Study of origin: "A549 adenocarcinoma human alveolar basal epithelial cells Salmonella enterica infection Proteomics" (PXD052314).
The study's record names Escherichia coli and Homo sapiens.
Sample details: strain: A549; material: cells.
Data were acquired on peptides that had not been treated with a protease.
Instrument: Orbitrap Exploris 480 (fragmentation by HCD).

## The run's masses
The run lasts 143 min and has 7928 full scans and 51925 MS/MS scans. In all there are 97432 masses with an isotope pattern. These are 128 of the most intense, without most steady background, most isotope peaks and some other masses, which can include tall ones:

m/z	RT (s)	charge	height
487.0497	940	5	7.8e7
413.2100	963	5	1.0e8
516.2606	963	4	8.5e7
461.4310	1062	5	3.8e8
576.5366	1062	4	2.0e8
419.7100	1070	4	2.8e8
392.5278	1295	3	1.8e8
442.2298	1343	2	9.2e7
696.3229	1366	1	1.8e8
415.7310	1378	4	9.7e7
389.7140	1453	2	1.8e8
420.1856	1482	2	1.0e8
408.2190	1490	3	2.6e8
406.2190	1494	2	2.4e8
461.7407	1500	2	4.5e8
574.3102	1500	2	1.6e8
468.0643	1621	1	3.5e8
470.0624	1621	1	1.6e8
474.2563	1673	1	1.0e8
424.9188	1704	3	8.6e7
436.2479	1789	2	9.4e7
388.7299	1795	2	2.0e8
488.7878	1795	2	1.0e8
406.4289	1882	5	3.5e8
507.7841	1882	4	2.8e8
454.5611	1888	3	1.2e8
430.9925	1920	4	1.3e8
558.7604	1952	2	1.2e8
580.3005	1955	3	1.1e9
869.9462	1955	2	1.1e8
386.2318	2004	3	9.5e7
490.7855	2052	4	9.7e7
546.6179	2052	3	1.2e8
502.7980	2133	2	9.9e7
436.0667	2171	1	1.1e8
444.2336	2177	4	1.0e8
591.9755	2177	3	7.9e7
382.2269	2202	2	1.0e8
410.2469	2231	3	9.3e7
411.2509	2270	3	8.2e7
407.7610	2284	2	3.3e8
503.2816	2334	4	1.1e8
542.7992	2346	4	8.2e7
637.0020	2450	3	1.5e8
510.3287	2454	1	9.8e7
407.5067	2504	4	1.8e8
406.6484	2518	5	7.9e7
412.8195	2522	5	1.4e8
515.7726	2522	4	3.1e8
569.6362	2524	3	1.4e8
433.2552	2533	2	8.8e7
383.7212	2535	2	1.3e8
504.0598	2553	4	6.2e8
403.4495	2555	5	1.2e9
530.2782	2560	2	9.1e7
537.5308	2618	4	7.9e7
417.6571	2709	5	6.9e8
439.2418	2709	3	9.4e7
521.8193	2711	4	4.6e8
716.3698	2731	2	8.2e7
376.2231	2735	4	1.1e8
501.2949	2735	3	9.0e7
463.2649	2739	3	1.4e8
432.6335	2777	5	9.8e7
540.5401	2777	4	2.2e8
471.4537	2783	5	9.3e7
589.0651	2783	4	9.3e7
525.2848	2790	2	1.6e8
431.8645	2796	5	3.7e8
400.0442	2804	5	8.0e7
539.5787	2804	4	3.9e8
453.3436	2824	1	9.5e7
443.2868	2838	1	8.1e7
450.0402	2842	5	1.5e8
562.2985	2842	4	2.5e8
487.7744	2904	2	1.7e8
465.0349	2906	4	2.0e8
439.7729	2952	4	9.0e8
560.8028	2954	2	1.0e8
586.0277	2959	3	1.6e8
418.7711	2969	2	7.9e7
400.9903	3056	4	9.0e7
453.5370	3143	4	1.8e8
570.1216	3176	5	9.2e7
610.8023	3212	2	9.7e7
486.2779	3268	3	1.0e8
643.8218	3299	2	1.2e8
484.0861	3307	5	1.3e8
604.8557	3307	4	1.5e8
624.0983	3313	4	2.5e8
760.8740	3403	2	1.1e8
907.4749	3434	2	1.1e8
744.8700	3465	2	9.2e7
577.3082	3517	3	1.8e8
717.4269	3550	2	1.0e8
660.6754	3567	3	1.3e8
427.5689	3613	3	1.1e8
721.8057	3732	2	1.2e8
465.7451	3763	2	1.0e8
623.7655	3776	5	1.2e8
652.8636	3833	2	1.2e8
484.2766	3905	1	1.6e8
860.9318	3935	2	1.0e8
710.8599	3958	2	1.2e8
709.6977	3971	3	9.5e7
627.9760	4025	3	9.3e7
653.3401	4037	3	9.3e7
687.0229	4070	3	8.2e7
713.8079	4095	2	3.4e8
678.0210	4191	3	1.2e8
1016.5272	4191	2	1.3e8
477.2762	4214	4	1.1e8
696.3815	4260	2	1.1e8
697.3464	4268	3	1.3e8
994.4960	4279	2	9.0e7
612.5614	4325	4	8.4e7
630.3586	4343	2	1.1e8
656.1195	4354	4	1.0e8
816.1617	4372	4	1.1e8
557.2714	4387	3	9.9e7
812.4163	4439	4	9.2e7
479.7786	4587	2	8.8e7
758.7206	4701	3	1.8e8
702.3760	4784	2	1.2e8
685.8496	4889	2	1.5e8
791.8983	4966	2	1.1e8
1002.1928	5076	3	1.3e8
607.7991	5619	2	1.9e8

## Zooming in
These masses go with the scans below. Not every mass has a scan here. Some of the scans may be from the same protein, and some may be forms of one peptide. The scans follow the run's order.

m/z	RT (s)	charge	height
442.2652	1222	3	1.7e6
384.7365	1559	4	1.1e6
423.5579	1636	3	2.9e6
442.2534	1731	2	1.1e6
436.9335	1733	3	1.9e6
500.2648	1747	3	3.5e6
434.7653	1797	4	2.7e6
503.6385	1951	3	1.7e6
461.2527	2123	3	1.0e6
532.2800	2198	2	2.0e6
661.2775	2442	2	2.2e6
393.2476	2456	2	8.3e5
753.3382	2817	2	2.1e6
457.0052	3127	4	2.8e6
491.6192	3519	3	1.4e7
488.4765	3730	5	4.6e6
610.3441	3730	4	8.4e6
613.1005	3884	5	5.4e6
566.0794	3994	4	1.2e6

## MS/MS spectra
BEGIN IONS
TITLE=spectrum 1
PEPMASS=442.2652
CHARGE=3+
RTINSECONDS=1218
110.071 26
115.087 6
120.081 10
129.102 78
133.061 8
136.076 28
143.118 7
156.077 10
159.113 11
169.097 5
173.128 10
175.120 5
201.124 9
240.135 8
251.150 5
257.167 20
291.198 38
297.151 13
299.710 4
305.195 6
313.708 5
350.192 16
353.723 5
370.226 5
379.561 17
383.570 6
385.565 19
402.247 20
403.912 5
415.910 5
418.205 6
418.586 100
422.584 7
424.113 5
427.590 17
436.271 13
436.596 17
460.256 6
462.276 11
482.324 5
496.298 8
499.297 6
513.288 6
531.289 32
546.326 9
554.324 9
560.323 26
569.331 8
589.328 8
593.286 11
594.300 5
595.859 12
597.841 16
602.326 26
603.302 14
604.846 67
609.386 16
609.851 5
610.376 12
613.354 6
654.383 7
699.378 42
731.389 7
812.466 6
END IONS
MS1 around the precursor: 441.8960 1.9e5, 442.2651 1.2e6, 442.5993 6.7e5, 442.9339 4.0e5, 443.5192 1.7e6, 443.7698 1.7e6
Matches:
#1 VTRRIPAEGRVA, confident
Source protein: Glyoxylate reductase/hydroxypyruvate reductase (GRHPR, Q9UBQ7)
Interpreted peaks:
y11-NH3++	604.846
y7	699.378
y5	531.289
b10-NH3++	560.323
y6	602.326
b4++	257.167
y4	402.247
parent-NH3+++	436.596
b5-NH3	609.386
y7++	350.192
b8++	462.276
a2	173.128
y10-NH3++	554.324
b2	201.124
b4-NH3	496.298
y8	812.466
b5-NH3++	305.195
y11++	613.354
b11-NH3++	609.851
b5++	313.708
b6-NH3++	353.723

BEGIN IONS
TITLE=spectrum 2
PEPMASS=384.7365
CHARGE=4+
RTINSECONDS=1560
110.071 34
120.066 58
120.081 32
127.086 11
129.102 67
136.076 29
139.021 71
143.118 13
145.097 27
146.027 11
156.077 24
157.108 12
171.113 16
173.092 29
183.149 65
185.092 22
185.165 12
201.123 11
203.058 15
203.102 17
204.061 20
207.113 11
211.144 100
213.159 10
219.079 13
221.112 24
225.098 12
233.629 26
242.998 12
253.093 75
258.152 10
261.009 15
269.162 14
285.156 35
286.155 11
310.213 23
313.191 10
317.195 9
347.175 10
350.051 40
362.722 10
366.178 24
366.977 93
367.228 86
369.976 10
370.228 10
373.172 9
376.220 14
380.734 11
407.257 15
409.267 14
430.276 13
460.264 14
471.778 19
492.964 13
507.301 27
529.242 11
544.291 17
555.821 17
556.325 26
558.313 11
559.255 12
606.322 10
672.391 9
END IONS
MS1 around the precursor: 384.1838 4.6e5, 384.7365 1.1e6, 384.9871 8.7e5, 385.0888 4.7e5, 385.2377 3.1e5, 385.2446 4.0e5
Matches:
#1 RRIPAEGRVALARA, fairly confident
Source protein: Glyoxylate reductase/hydroxypyruvate reductase (GRHPR, Q9UBQ7)
Interpreted peaks:
y10++	507.301
y9++	471.778
y11++	555.821
y8++	407.257
b3-NH3	409.267
b8-NH3++	460.264
y4	430.276
b2++	157.108
y7-NH3++	370.228
y3	317.195

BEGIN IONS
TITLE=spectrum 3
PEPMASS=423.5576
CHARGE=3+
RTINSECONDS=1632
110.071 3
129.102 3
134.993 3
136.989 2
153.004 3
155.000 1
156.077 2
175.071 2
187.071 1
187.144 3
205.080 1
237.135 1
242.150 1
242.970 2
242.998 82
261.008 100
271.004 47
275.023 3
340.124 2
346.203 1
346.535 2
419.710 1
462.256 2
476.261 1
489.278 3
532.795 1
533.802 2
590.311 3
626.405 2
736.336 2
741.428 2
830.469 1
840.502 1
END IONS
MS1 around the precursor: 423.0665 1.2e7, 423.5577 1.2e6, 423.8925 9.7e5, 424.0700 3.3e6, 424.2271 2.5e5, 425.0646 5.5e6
Matches:
#1 SDHVDKRILDA, fairly confident
Source protein: Glyoxylate reductase/hydroxypyruvate reductase (GRHPR, Q9UBQ7)
Interpreted peaks:
immonium H	110.071
b10++	590.311
y9++	533.802
b3	340.124
a2	175.071
b7++	419.710
y2	205.080
b9++	532.795
y7	830.469
y2-H2O	187.071

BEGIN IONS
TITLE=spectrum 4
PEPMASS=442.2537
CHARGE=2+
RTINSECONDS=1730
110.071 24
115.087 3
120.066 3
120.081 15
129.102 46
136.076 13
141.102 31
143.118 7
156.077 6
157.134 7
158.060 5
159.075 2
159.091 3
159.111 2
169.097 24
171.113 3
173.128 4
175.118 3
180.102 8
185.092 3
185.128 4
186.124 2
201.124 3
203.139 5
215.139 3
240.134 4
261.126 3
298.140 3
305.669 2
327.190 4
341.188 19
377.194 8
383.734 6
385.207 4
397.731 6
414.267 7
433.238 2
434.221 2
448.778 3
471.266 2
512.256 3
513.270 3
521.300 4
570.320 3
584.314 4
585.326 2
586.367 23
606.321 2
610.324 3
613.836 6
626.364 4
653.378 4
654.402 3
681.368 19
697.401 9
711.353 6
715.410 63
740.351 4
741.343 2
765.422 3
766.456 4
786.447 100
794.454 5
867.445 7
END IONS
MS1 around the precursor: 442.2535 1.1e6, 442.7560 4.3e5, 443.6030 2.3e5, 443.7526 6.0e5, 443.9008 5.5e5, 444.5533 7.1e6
Matches:
#1 PAEGRVALA, fairly confident
Source protein: Glyoxylate reductase/hydroxypyruvate reductase (GRHPR, Q9UBQ7)
Interpreted peaks:
y8	786.447
y7	715.410
a2	141.102
b2	169.097
y6	586.367
b7	681.368
b7++	341.188
y7-H2O	697.401
internal-VA-CO	143.118
b8++	397.731
b8	794.454
y2	203.139
y2-H2O	185.128
a7	653.378
a8	766.456
internal-VA	171.113
b3	298.140
b6++	305.669

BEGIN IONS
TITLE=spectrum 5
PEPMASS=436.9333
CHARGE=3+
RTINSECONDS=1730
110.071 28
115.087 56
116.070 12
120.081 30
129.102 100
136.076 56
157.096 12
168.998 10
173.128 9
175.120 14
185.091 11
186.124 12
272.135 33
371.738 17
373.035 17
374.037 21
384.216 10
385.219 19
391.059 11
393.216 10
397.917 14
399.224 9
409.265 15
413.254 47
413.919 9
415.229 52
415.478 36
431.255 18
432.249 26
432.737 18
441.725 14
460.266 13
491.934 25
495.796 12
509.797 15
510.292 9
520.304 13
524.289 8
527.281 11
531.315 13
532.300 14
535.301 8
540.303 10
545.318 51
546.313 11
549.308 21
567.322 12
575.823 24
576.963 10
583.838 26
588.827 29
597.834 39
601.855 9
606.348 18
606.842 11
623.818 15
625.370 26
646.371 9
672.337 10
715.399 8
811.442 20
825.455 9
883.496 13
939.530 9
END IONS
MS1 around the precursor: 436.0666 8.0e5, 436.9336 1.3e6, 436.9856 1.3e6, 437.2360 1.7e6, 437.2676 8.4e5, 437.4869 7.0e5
Matches: no confident match

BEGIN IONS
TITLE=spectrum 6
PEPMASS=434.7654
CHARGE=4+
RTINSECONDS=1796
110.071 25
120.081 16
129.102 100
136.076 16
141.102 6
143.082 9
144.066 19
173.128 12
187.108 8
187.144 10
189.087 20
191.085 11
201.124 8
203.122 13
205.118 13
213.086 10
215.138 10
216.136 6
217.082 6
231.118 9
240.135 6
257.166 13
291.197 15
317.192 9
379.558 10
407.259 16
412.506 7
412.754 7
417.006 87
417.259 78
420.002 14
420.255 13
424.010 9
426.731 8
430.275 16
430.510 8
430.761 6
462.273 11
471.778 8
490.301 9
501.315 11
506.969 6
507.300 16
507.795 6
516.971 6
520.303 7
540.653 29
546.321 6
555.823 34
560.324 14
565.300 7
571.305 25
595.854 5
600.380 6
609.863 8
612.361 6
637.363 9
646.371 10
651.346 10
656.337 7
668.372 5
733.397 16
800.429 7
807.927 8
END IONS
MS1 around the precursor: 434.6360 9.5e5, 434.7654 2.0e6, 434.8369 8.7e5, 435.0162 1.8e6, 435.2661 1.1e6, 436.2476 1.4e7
Against scan 2, this peptide measures about 200.12 Da heavier. The peaks in common include that scan's y3, y4, y8++, y9++, y10++ and y11++. Moved by the same mass, divided by the ion's charge: that scan's b2++ to 257.166 (b4++ here).
Matches:
#1 VTRRIPAEGRVALARA, confident
Source protein: Glyoxylate reductase/hydroxypyruvate reductase (GRHPR, Q9UBQ7)
Interpreted peaks:
y11++	555.823
y10++	507.300
y8++	407.259
y4	430.275
b10-NH3++	560.324
b4++	257.166
a2	173.128
b8++	462.273
y5	501.315
b10+++	379.558
y3	317.192
b2	201.124
parent-NH3++++	430.510
y9++	471.778
b11-NH3++	609.863
y6	600.380
parent-NH3++++ M+1	430.761
y15+++	546.321
y12++	612.361

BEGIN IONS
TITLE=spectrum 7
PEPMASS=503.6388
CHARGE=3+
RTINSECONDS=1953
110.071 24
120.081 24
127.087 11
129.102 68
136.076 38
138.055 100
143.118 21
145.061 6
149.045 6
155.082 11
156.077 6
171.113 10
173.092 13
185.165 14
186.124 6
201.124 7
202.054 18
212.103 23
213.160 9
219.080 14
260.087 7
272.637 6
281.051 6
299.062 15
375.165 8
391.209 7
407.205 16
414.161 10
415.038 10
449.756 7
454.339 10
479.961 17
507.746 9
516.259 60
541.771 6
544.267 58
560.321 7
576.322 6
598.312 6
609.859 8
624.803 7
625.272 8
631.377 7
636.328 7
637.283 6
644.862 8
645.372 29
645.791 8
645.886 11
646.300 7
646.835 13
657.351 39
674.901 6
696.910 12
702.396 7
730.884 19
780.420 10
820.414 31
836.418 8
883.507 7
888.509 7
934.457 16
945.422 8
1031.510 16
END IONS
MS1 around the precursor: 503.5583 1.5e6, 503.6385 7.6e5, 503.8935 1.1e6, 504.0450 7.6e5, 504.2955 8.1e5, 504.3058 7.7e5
Matches:
#1 VTRRIPAEGRVALA, tentative
Source protein: Glyoxylate reductase/hydroxypyruvate reductase (GRHPR, Q9UBQ7), if the peptide is right
Interpreted peaks:
b12-NH3++	645.372
y13-NH3++	696.910
y12-H2O++	645.886
b11-NH3++	609.859
y9	883.507
b2	201.124
b10-NH3++	560.321

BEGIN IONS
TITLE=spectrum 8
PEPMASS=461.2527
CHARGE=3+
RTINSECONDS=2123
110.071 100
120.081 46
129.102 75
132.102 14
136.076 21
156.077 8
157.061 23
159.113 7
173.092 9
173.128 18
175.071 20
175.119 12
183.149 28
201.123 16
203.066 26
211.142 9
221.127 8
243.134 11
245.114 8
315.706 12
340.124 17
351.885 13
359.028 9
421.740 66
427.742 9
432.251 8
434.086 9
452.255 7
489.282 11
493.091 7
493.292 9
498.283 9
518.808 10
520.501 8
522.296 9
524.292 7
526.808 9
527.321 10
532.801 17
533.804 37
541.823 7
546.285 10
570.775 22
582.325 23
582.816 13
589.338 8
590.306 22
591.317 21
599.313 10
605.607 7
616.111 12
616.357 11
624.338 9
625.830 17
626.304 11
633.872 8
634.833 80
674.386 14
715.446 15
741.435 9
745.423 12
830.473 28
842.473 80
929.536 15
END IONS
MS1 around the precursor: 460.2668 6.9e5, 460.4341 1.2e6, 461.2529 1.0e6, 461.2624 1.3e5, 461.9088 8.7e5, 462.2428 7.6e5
Compared with scan 3, the neutral mass is about 113.09 Da heavier. Recurring here: scan 3's y7 and y9++. Moved by the same mass, divided by the ion's charge: scan 3's b9++ to 589.338 (b10++ here).
Matches:
#1 LSDHVDKRILDA, confident
Source protein: Glyoxylate reductase/hydroxypyruvate reductase (GRHPR, Q9UBQ7)
Interpreted peaks:
immonium H	110.071
y11++	634.833
y9++	533.804
y7	830.473
y10++	591.317
a2	173.128
y11-H2O++	625.830
internal-SDH	340.124
b9++	532.801
b2	201.123
y8	929.536
y6	715.446
b10++	589.338

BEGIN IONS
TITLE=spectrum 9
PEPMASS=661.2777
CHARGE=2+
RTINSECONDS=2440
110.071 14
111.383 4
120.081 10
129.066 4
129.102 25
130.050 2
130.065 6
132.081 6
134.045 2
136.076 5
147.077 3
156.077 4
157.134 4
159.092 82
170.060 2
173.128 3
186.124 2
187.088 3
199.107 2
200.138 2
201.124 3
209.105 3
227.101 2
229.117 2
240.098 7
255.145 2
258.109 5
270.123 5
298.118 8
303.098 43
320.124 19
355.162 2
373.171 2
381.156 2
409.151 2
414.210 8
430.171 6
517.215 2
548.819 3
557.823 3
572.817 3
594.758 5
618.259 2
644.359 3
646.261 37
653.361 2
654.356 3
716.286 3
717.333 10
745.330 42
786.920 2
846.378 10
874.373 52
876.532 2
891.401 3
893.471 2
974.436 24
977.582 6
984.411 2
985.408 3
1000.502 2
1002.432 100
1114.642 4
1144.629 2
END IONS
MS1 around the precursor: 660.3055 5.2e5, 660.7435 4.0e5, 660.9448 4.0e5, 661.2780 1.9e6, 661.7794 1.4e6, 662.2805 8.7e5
Matches:
#1 RAADCEVEQWD, confident
Source protein: Glyoxylate reductase/hydroxypyruvate reductase (GRHPR, Q9UBQ7)
Interpreted peaks:
b9	1002.432
immonium W	159.092
b8	874.373
b7	745.330
b6	646.261
a9	974.436
y2	320.124
a7	717.333
a8	846.378
b4	414.210
internal-EQ-H2O	240.098
y3-H2O	430.171
internal-EQ	258.109
b10++	594.758
internal-EV-CO	201.124
b9-NH3	985.408
internal-EV	229.117
b5	517.215
y1	134.045
b7++	373.171

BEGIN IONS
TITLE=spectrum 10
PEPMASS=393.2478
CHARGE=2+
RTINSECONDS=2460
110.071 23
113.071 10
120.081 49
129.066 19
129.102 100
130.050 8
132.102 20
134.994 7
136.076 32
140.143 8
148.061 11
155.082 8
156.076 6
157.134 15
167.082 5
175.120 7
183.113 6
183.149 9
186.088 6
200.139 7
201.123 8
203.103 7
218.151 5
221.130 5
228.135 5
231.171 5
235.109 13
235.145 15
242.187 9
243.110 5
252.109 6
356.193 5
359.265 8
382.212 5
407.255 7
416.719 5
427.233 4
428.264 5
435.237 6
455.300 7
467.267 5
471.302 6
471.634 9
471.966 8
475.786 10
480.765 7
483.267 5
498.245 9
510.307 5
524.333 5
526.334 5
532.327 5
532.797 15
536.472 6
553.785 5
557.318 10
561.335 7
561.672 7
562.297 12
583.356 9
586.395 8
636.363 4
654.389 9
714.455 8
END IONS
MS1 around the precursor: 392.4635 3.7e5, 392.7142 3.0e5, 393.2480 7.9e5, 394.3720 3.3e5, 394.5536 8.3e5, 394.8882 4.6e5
Matches:
#1 AGANLKVI, fairly confident
Source protein: Glyoxylate reductase/hydroxypyruvate reductase (GRHPR, Q9UBQ7)
Interpreted peaks:
y1	132.102
b2	129.066
b7	654.389
y7	714.455
y3	359.265
y5	586.395
y2	231.171
b5	427.233

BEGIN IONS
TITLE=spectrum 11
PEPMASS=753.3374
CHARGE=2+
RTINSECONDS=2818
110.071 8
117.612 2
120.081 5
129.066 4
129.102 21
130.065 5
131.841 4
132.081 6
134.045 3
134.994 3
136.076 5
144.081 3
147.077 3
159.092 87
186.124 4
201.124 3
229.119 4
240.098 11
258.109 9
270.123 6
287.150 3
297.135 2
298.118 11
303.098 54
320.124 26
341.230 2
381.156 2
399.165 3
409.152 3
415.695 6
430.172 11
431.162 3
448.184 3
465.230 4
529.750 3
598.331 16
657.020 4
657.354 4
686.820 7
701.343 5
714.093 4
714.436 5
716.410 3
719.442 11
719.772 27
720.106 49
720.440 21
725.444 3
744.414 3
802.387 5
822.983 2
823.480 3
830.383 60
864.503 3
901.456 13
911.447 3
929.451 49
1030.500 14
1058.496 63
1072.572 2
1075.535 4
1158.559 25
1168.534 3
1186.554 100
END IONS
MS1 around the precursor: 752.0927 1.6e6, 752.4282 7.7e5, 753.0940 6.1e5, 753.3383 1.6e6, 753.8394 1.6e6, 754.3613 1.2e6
Against scan 9, this peptide measures about 184.12 Da heavier. Shared peaks include scan 9's y1 and y2. Moved by the same mass, divided by the ion's charge: that scan's b4 to 598.331 (b6 here), b5 to 701.343 (b7 here), b6 to 830.383 (b8 here), b7 to 929.451 (b9 here), b7++ to 465.230 (b9++ here).
Matches:
#1 LARAADCEVEQWD, confident
Source protein: Glyoxylate reductase/hydroxypyruvate reductase (GRHPR, Q9UBQ7)
Interpreted peaks:
b11	1186.554
immonium W	159.092
b10	1058.496
b8	830.383
b9	929.451
y2	320.124
a11	1158.559
b6	598.331
a10	1030.500
a9	901.456
internal-EQ-H2O	240.098
y3-H2O	430.172
internal-EQ	258.109
b12++	686.820
b8++	415.695
b7	701.343
a8	802.387
internal-EV	229.119
b9++	465.230
b9-H2O	911.447
b10++	529.750
y3	448.184
b11-H2O	1168.534
internal-EV-CO	201.124
y1	134.045
b3	341.230

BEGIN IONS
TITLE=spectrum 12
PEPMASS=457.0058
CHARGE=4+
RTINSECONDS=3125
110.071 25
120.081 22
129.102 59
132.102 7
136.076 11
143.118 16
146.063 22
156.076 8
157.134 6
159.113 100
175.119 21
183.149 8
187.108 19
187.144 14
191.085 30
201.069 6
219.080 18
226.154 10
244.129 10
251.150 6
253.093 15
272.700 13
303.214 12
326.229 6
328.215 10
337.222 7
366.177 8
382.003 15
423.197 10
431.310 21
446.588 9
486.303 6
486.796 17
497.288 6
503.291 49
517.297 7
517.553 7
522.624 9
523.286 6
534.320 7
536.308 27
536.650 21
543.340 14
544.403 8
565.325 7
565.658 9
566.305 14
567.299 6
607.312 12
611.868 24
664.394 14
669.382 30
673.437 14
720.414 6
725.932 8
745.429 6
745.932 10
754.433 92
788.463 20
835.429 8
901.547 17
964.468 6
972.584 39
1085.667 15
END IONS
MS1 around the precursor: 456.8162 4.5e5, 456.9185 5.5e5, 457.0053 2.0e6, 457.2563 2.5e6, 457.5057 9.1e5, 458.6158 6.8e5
Matches:
#1 MSVGIDHLALDEIKKR, confident
Source protein: Glyoxylate reductase/hydroxypyruvate reductase (GRHPR, Q9UBQ7)
Interpreted peaks:
internal-SV-CO	159.113
y13++	754.433
y13+++	503.291
y8	972.584
y11++	669.382
a2	191.085
immonium H	110.071
y10++	611.868
y3	431.310
y1	175.119
y6	788.463
internal-SV	187.108
b2	219.080
y8++	486.796
y7	901.547
y9	1085.667
internal-DH	253.093
y5	673.437
y9++	543.340
y4++	272.700
y2	303.214
internal-GIDH	423.197
y5-H2O++	328.215
internal-SVG	244.129
y13-H2O++ M+1	745.932
y15+++ M+1	565.658
y11+++	446.588
internal-IDH	366.177
y15+++	565.325
y5++	337.222
y13-H2O++	745.429
b2-H2O	201.069
internal-HL	251.150

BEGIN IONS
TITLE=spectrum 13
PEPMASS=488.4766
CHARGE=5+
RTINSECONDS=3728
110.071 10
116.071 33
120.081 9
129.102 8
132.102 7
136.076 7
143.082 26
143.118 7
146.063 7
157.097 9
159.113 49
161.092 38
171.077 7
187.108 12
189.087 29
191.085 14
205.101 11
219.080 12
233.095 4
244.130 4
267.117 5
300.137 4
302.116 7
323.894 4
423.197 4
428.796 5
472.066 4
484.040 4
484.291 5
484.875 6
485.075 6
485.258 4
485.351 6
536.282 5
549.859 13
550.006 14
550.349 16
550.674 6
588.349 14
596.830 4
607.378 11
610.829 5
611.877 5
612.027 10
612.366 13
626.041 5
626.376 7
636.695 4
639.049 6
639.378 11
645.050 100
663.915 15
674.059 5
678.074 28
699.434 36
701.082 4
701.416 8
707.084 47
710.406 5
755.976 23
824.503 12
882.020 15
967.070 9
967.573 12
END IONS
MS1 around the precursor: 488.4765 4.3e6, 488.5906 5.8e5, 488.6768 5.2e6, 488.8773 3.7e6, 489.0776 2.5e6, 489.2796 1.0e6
Matches:
#1 STMSVGIDHLALDEIKKRGIRV, confident
Source protein: Glyoxylate reductase/hydroxypyruvate reductase (GRHPR, Q9UBQ7)
Interpreted peaks:
y17+++	645.050
internal-SV-CO	159.113
y19+++	707.084
a2	161.092
y12++	699.434
b2	189.087
y18+++	678.074
y13++	755.976
y15++	882.020
y11++	663.915
y15+++	588.349
internal-MS-CO	191.085
y14+++	550.006
y9++	549.859
internal-SV	187.108
y17++ M+1	967.573
internal-MS	219.080
y14++	824.503
internal-TM-CO	205.101
y10++	607.378
immonium H	110.071
internal-VG	157.097
y17++	967.070
internal-VG-CO	129.102
y16+++ M+1	626.376
b2-H2O	171.077
b3-H2O	302.116
parent-H2O^5	484.875
parent-NH3^5	485.075
y16+++	626.041
y7++	428.796
internal-GIDH	423.197
internal-SVG	244.130
internal-TM	233.095
y8+++	323.894

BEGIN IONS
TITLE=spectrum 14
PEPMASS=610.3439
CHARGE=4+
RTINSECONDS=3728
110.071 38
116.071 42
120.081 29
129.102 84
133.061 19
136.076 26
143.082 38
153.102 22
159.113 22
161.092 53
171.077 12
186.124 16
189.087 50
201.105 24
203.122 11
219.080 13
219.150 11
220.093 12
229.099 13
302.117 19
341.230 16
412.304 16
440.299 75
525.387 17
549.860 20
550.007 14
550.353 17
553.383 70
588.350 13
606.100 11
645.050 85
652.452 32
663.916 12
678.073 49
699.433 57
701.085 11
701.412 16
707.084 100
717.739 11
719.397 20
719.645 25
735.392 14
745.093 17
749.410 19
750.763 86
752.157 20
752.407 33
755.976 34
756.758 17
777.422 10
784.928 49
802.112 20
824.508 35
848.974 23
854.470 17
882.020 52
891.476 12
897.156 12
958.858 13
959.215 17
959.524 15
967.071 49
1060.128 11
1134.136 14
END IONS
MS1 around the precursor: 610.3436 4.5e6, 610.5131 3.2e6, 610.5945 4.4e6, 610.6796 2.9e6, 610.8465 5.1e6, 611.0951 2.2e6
Same neutral mass as scan 13, at another charge and at about the same time. Shared peaks include that scan's y14++, y14+++, y15++, y15+++, y17++, y17+++, y18+++ and y19+++.
Matches:
#1 STMSVGIDHLALDEIKKRGIRV, fairly confident
Source protein: Glyoxylate reductase/hydroxypyruvate reductase (GRHPR, Q9UBQ7)
Interpreted peaks:
y19+++	707.084
y20+++	750.763
y17+++	645.050
y12++	699.433
a2	161.092
y15++	882.020
b2	189.087
y17++	967.071
y18+++	678.073
immonium H	110.071
y14++	824.508
y13++	755.976
y9++	549.860
b3-H2O	302.117
y14+++	550.007
y15+++	588.350
internal-MS	219.080
b2-H2O	171.077
y11++	663.916
y19++	1060.128

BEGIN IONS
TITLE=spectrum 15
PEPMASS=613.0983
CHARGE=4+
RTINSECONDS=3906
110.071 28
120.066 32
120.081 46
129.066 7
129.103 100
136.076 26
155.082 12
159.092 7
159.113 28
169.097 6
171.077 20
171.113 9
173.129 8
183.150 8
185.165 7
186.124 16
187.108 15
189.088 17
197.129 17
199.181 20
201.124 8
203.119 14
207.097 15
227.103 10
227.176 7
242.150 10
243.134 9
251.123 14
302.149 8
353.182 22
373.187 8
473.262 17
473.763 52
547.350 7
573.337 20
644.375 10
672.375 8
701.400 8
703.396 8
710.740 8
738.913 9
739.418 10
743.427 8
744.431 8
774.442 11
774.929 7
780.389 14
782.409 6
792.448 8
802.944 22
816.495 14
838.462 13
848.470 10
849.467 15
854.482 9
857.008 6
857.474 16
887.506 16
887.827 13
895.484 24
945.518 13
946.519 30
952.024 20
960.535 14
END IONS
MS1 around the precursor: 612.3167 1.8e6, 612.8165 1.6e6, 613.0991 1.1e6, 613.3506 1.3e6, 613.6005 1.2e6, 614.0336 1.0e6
Matches:
#1 LLSDHVDKRILDAAGANLKVIST, confident
Source protein: Glyoxylate reductase/hydroxypyruvate reductase (GRHPR, Q9UBQ7)
Interpreted peaks:
y1	120.066
immonium H	110.071
b17++	895.484
b15++	802.944
b18++	952.024
a2	199.181
y2-H2O	189.088
y2	207.097
b7	780.389
b16++	838.462
b14++	774.442
b13++ M+1	739.418
b13++	738.913
b20+++	710.740
b12++	703.396
y5	547.350
b2	227.176
Probable second peptide in the scan: FMPGFAPLTSR [z=2] - y5 573.337, y6 644.375, y8 848.470, y9 945.518

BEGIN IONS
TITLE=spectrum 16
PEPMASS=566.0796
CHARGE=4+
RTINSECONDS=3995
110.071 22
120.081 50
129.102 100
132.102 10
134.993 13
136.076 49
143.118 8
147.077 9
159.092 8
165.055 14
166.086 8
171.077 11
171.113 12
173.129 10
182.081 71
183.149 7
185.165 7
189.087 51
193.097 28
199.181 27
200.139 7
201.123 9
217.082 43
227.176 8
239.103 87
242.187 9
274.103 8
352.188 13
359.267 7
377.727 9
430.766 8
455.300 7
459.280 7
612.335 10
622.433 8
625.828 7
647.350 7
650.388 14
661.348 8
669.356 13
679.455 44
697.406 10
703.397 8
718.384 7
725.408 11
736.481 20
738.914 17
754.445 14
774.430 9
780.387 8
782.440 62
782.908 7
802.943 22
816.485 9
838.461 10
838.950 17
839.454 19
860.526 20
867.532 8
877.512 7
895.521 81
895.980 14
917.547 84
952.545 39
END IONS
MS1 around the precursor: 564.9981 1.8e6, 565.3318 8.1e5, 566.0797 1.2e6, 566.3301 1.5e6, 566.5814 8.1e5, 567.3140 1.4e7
Compared with scan 15, this peptide measures about 188.07 Da lighter. Recurring here: scan 15's b2, b7, b12++, b13++, b14++, b15++ and b16++. Shifted by that mass: scan 15's y5 to 359.267 (y3 here).
Matches:
#1 LLSDHVDKRILDAAGANLKVI, fairly confident
Source protein: Glyoxylate reductase/hydroxypyruvate reductase (GRHPR, Q9UBQ7)
Interpreted peaks:
a2	199.181
b15++	802.943
immonium H	110.071
b13++	738.914
b16++	838.461
y1	132.102
b14++	774.430
b7	780.387
b2	227.176
b12++	703.397
b6-H2O	647.350
y3	359.267

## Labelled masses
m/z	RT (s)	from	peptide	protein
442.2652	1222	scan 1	VTRRIPAEGRVA	GRHPR
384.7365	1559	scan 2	RRIPAEGRVALARA	GRHPR
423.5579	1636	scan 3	SDHVDKRILDA	GRHPR
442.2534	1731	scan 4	PAEGRVALA	GRHPR
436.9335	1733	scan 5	unassigned	-
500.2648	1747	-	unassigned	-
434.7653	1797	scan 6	VTRRIPAEGRVALARA	GRHPR
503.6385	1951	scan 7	VTRRIPAEGRVALA (uncertain)	GRHPR, if the peptide is right
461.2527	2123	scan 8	LSDHVDKRILDA	GRHPR
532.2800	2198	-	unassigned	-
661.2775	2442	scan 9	RAADCEVEQWD	GRHPR
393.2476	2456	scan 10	AGANLKVI	GRHPR
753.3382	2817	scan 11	LARAADCEVEQWD	GRHPR
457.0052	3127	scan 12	MSVGIDHLALDEIKKR	GRHPR
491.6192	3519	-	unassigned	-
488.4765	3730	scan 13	STMSVGIDHLALDEIKKRGIRV	GRHPR
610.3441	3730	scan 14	STMSVGIDHLALDEIKKRGIRV	GRHPR
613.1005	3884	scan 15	LLSDHVDKRILDAAGANLKVIST	GRHPR
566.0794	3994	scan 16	LLSDHVDKRILDAAGANLKVI	GRHPR

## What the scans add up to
- Scans 1, 2, 3, 4, 6, 8, 9, 10, 11, 12, 13, 14, 15 and 16: 13 peptides of Glyoxylate reductase/hydroxypyruvate reductase (GRHPR, Q9UBQ7). These scans cover residues 11-35 and 58-100 of its 328 residues. Scan 7 may belong here too.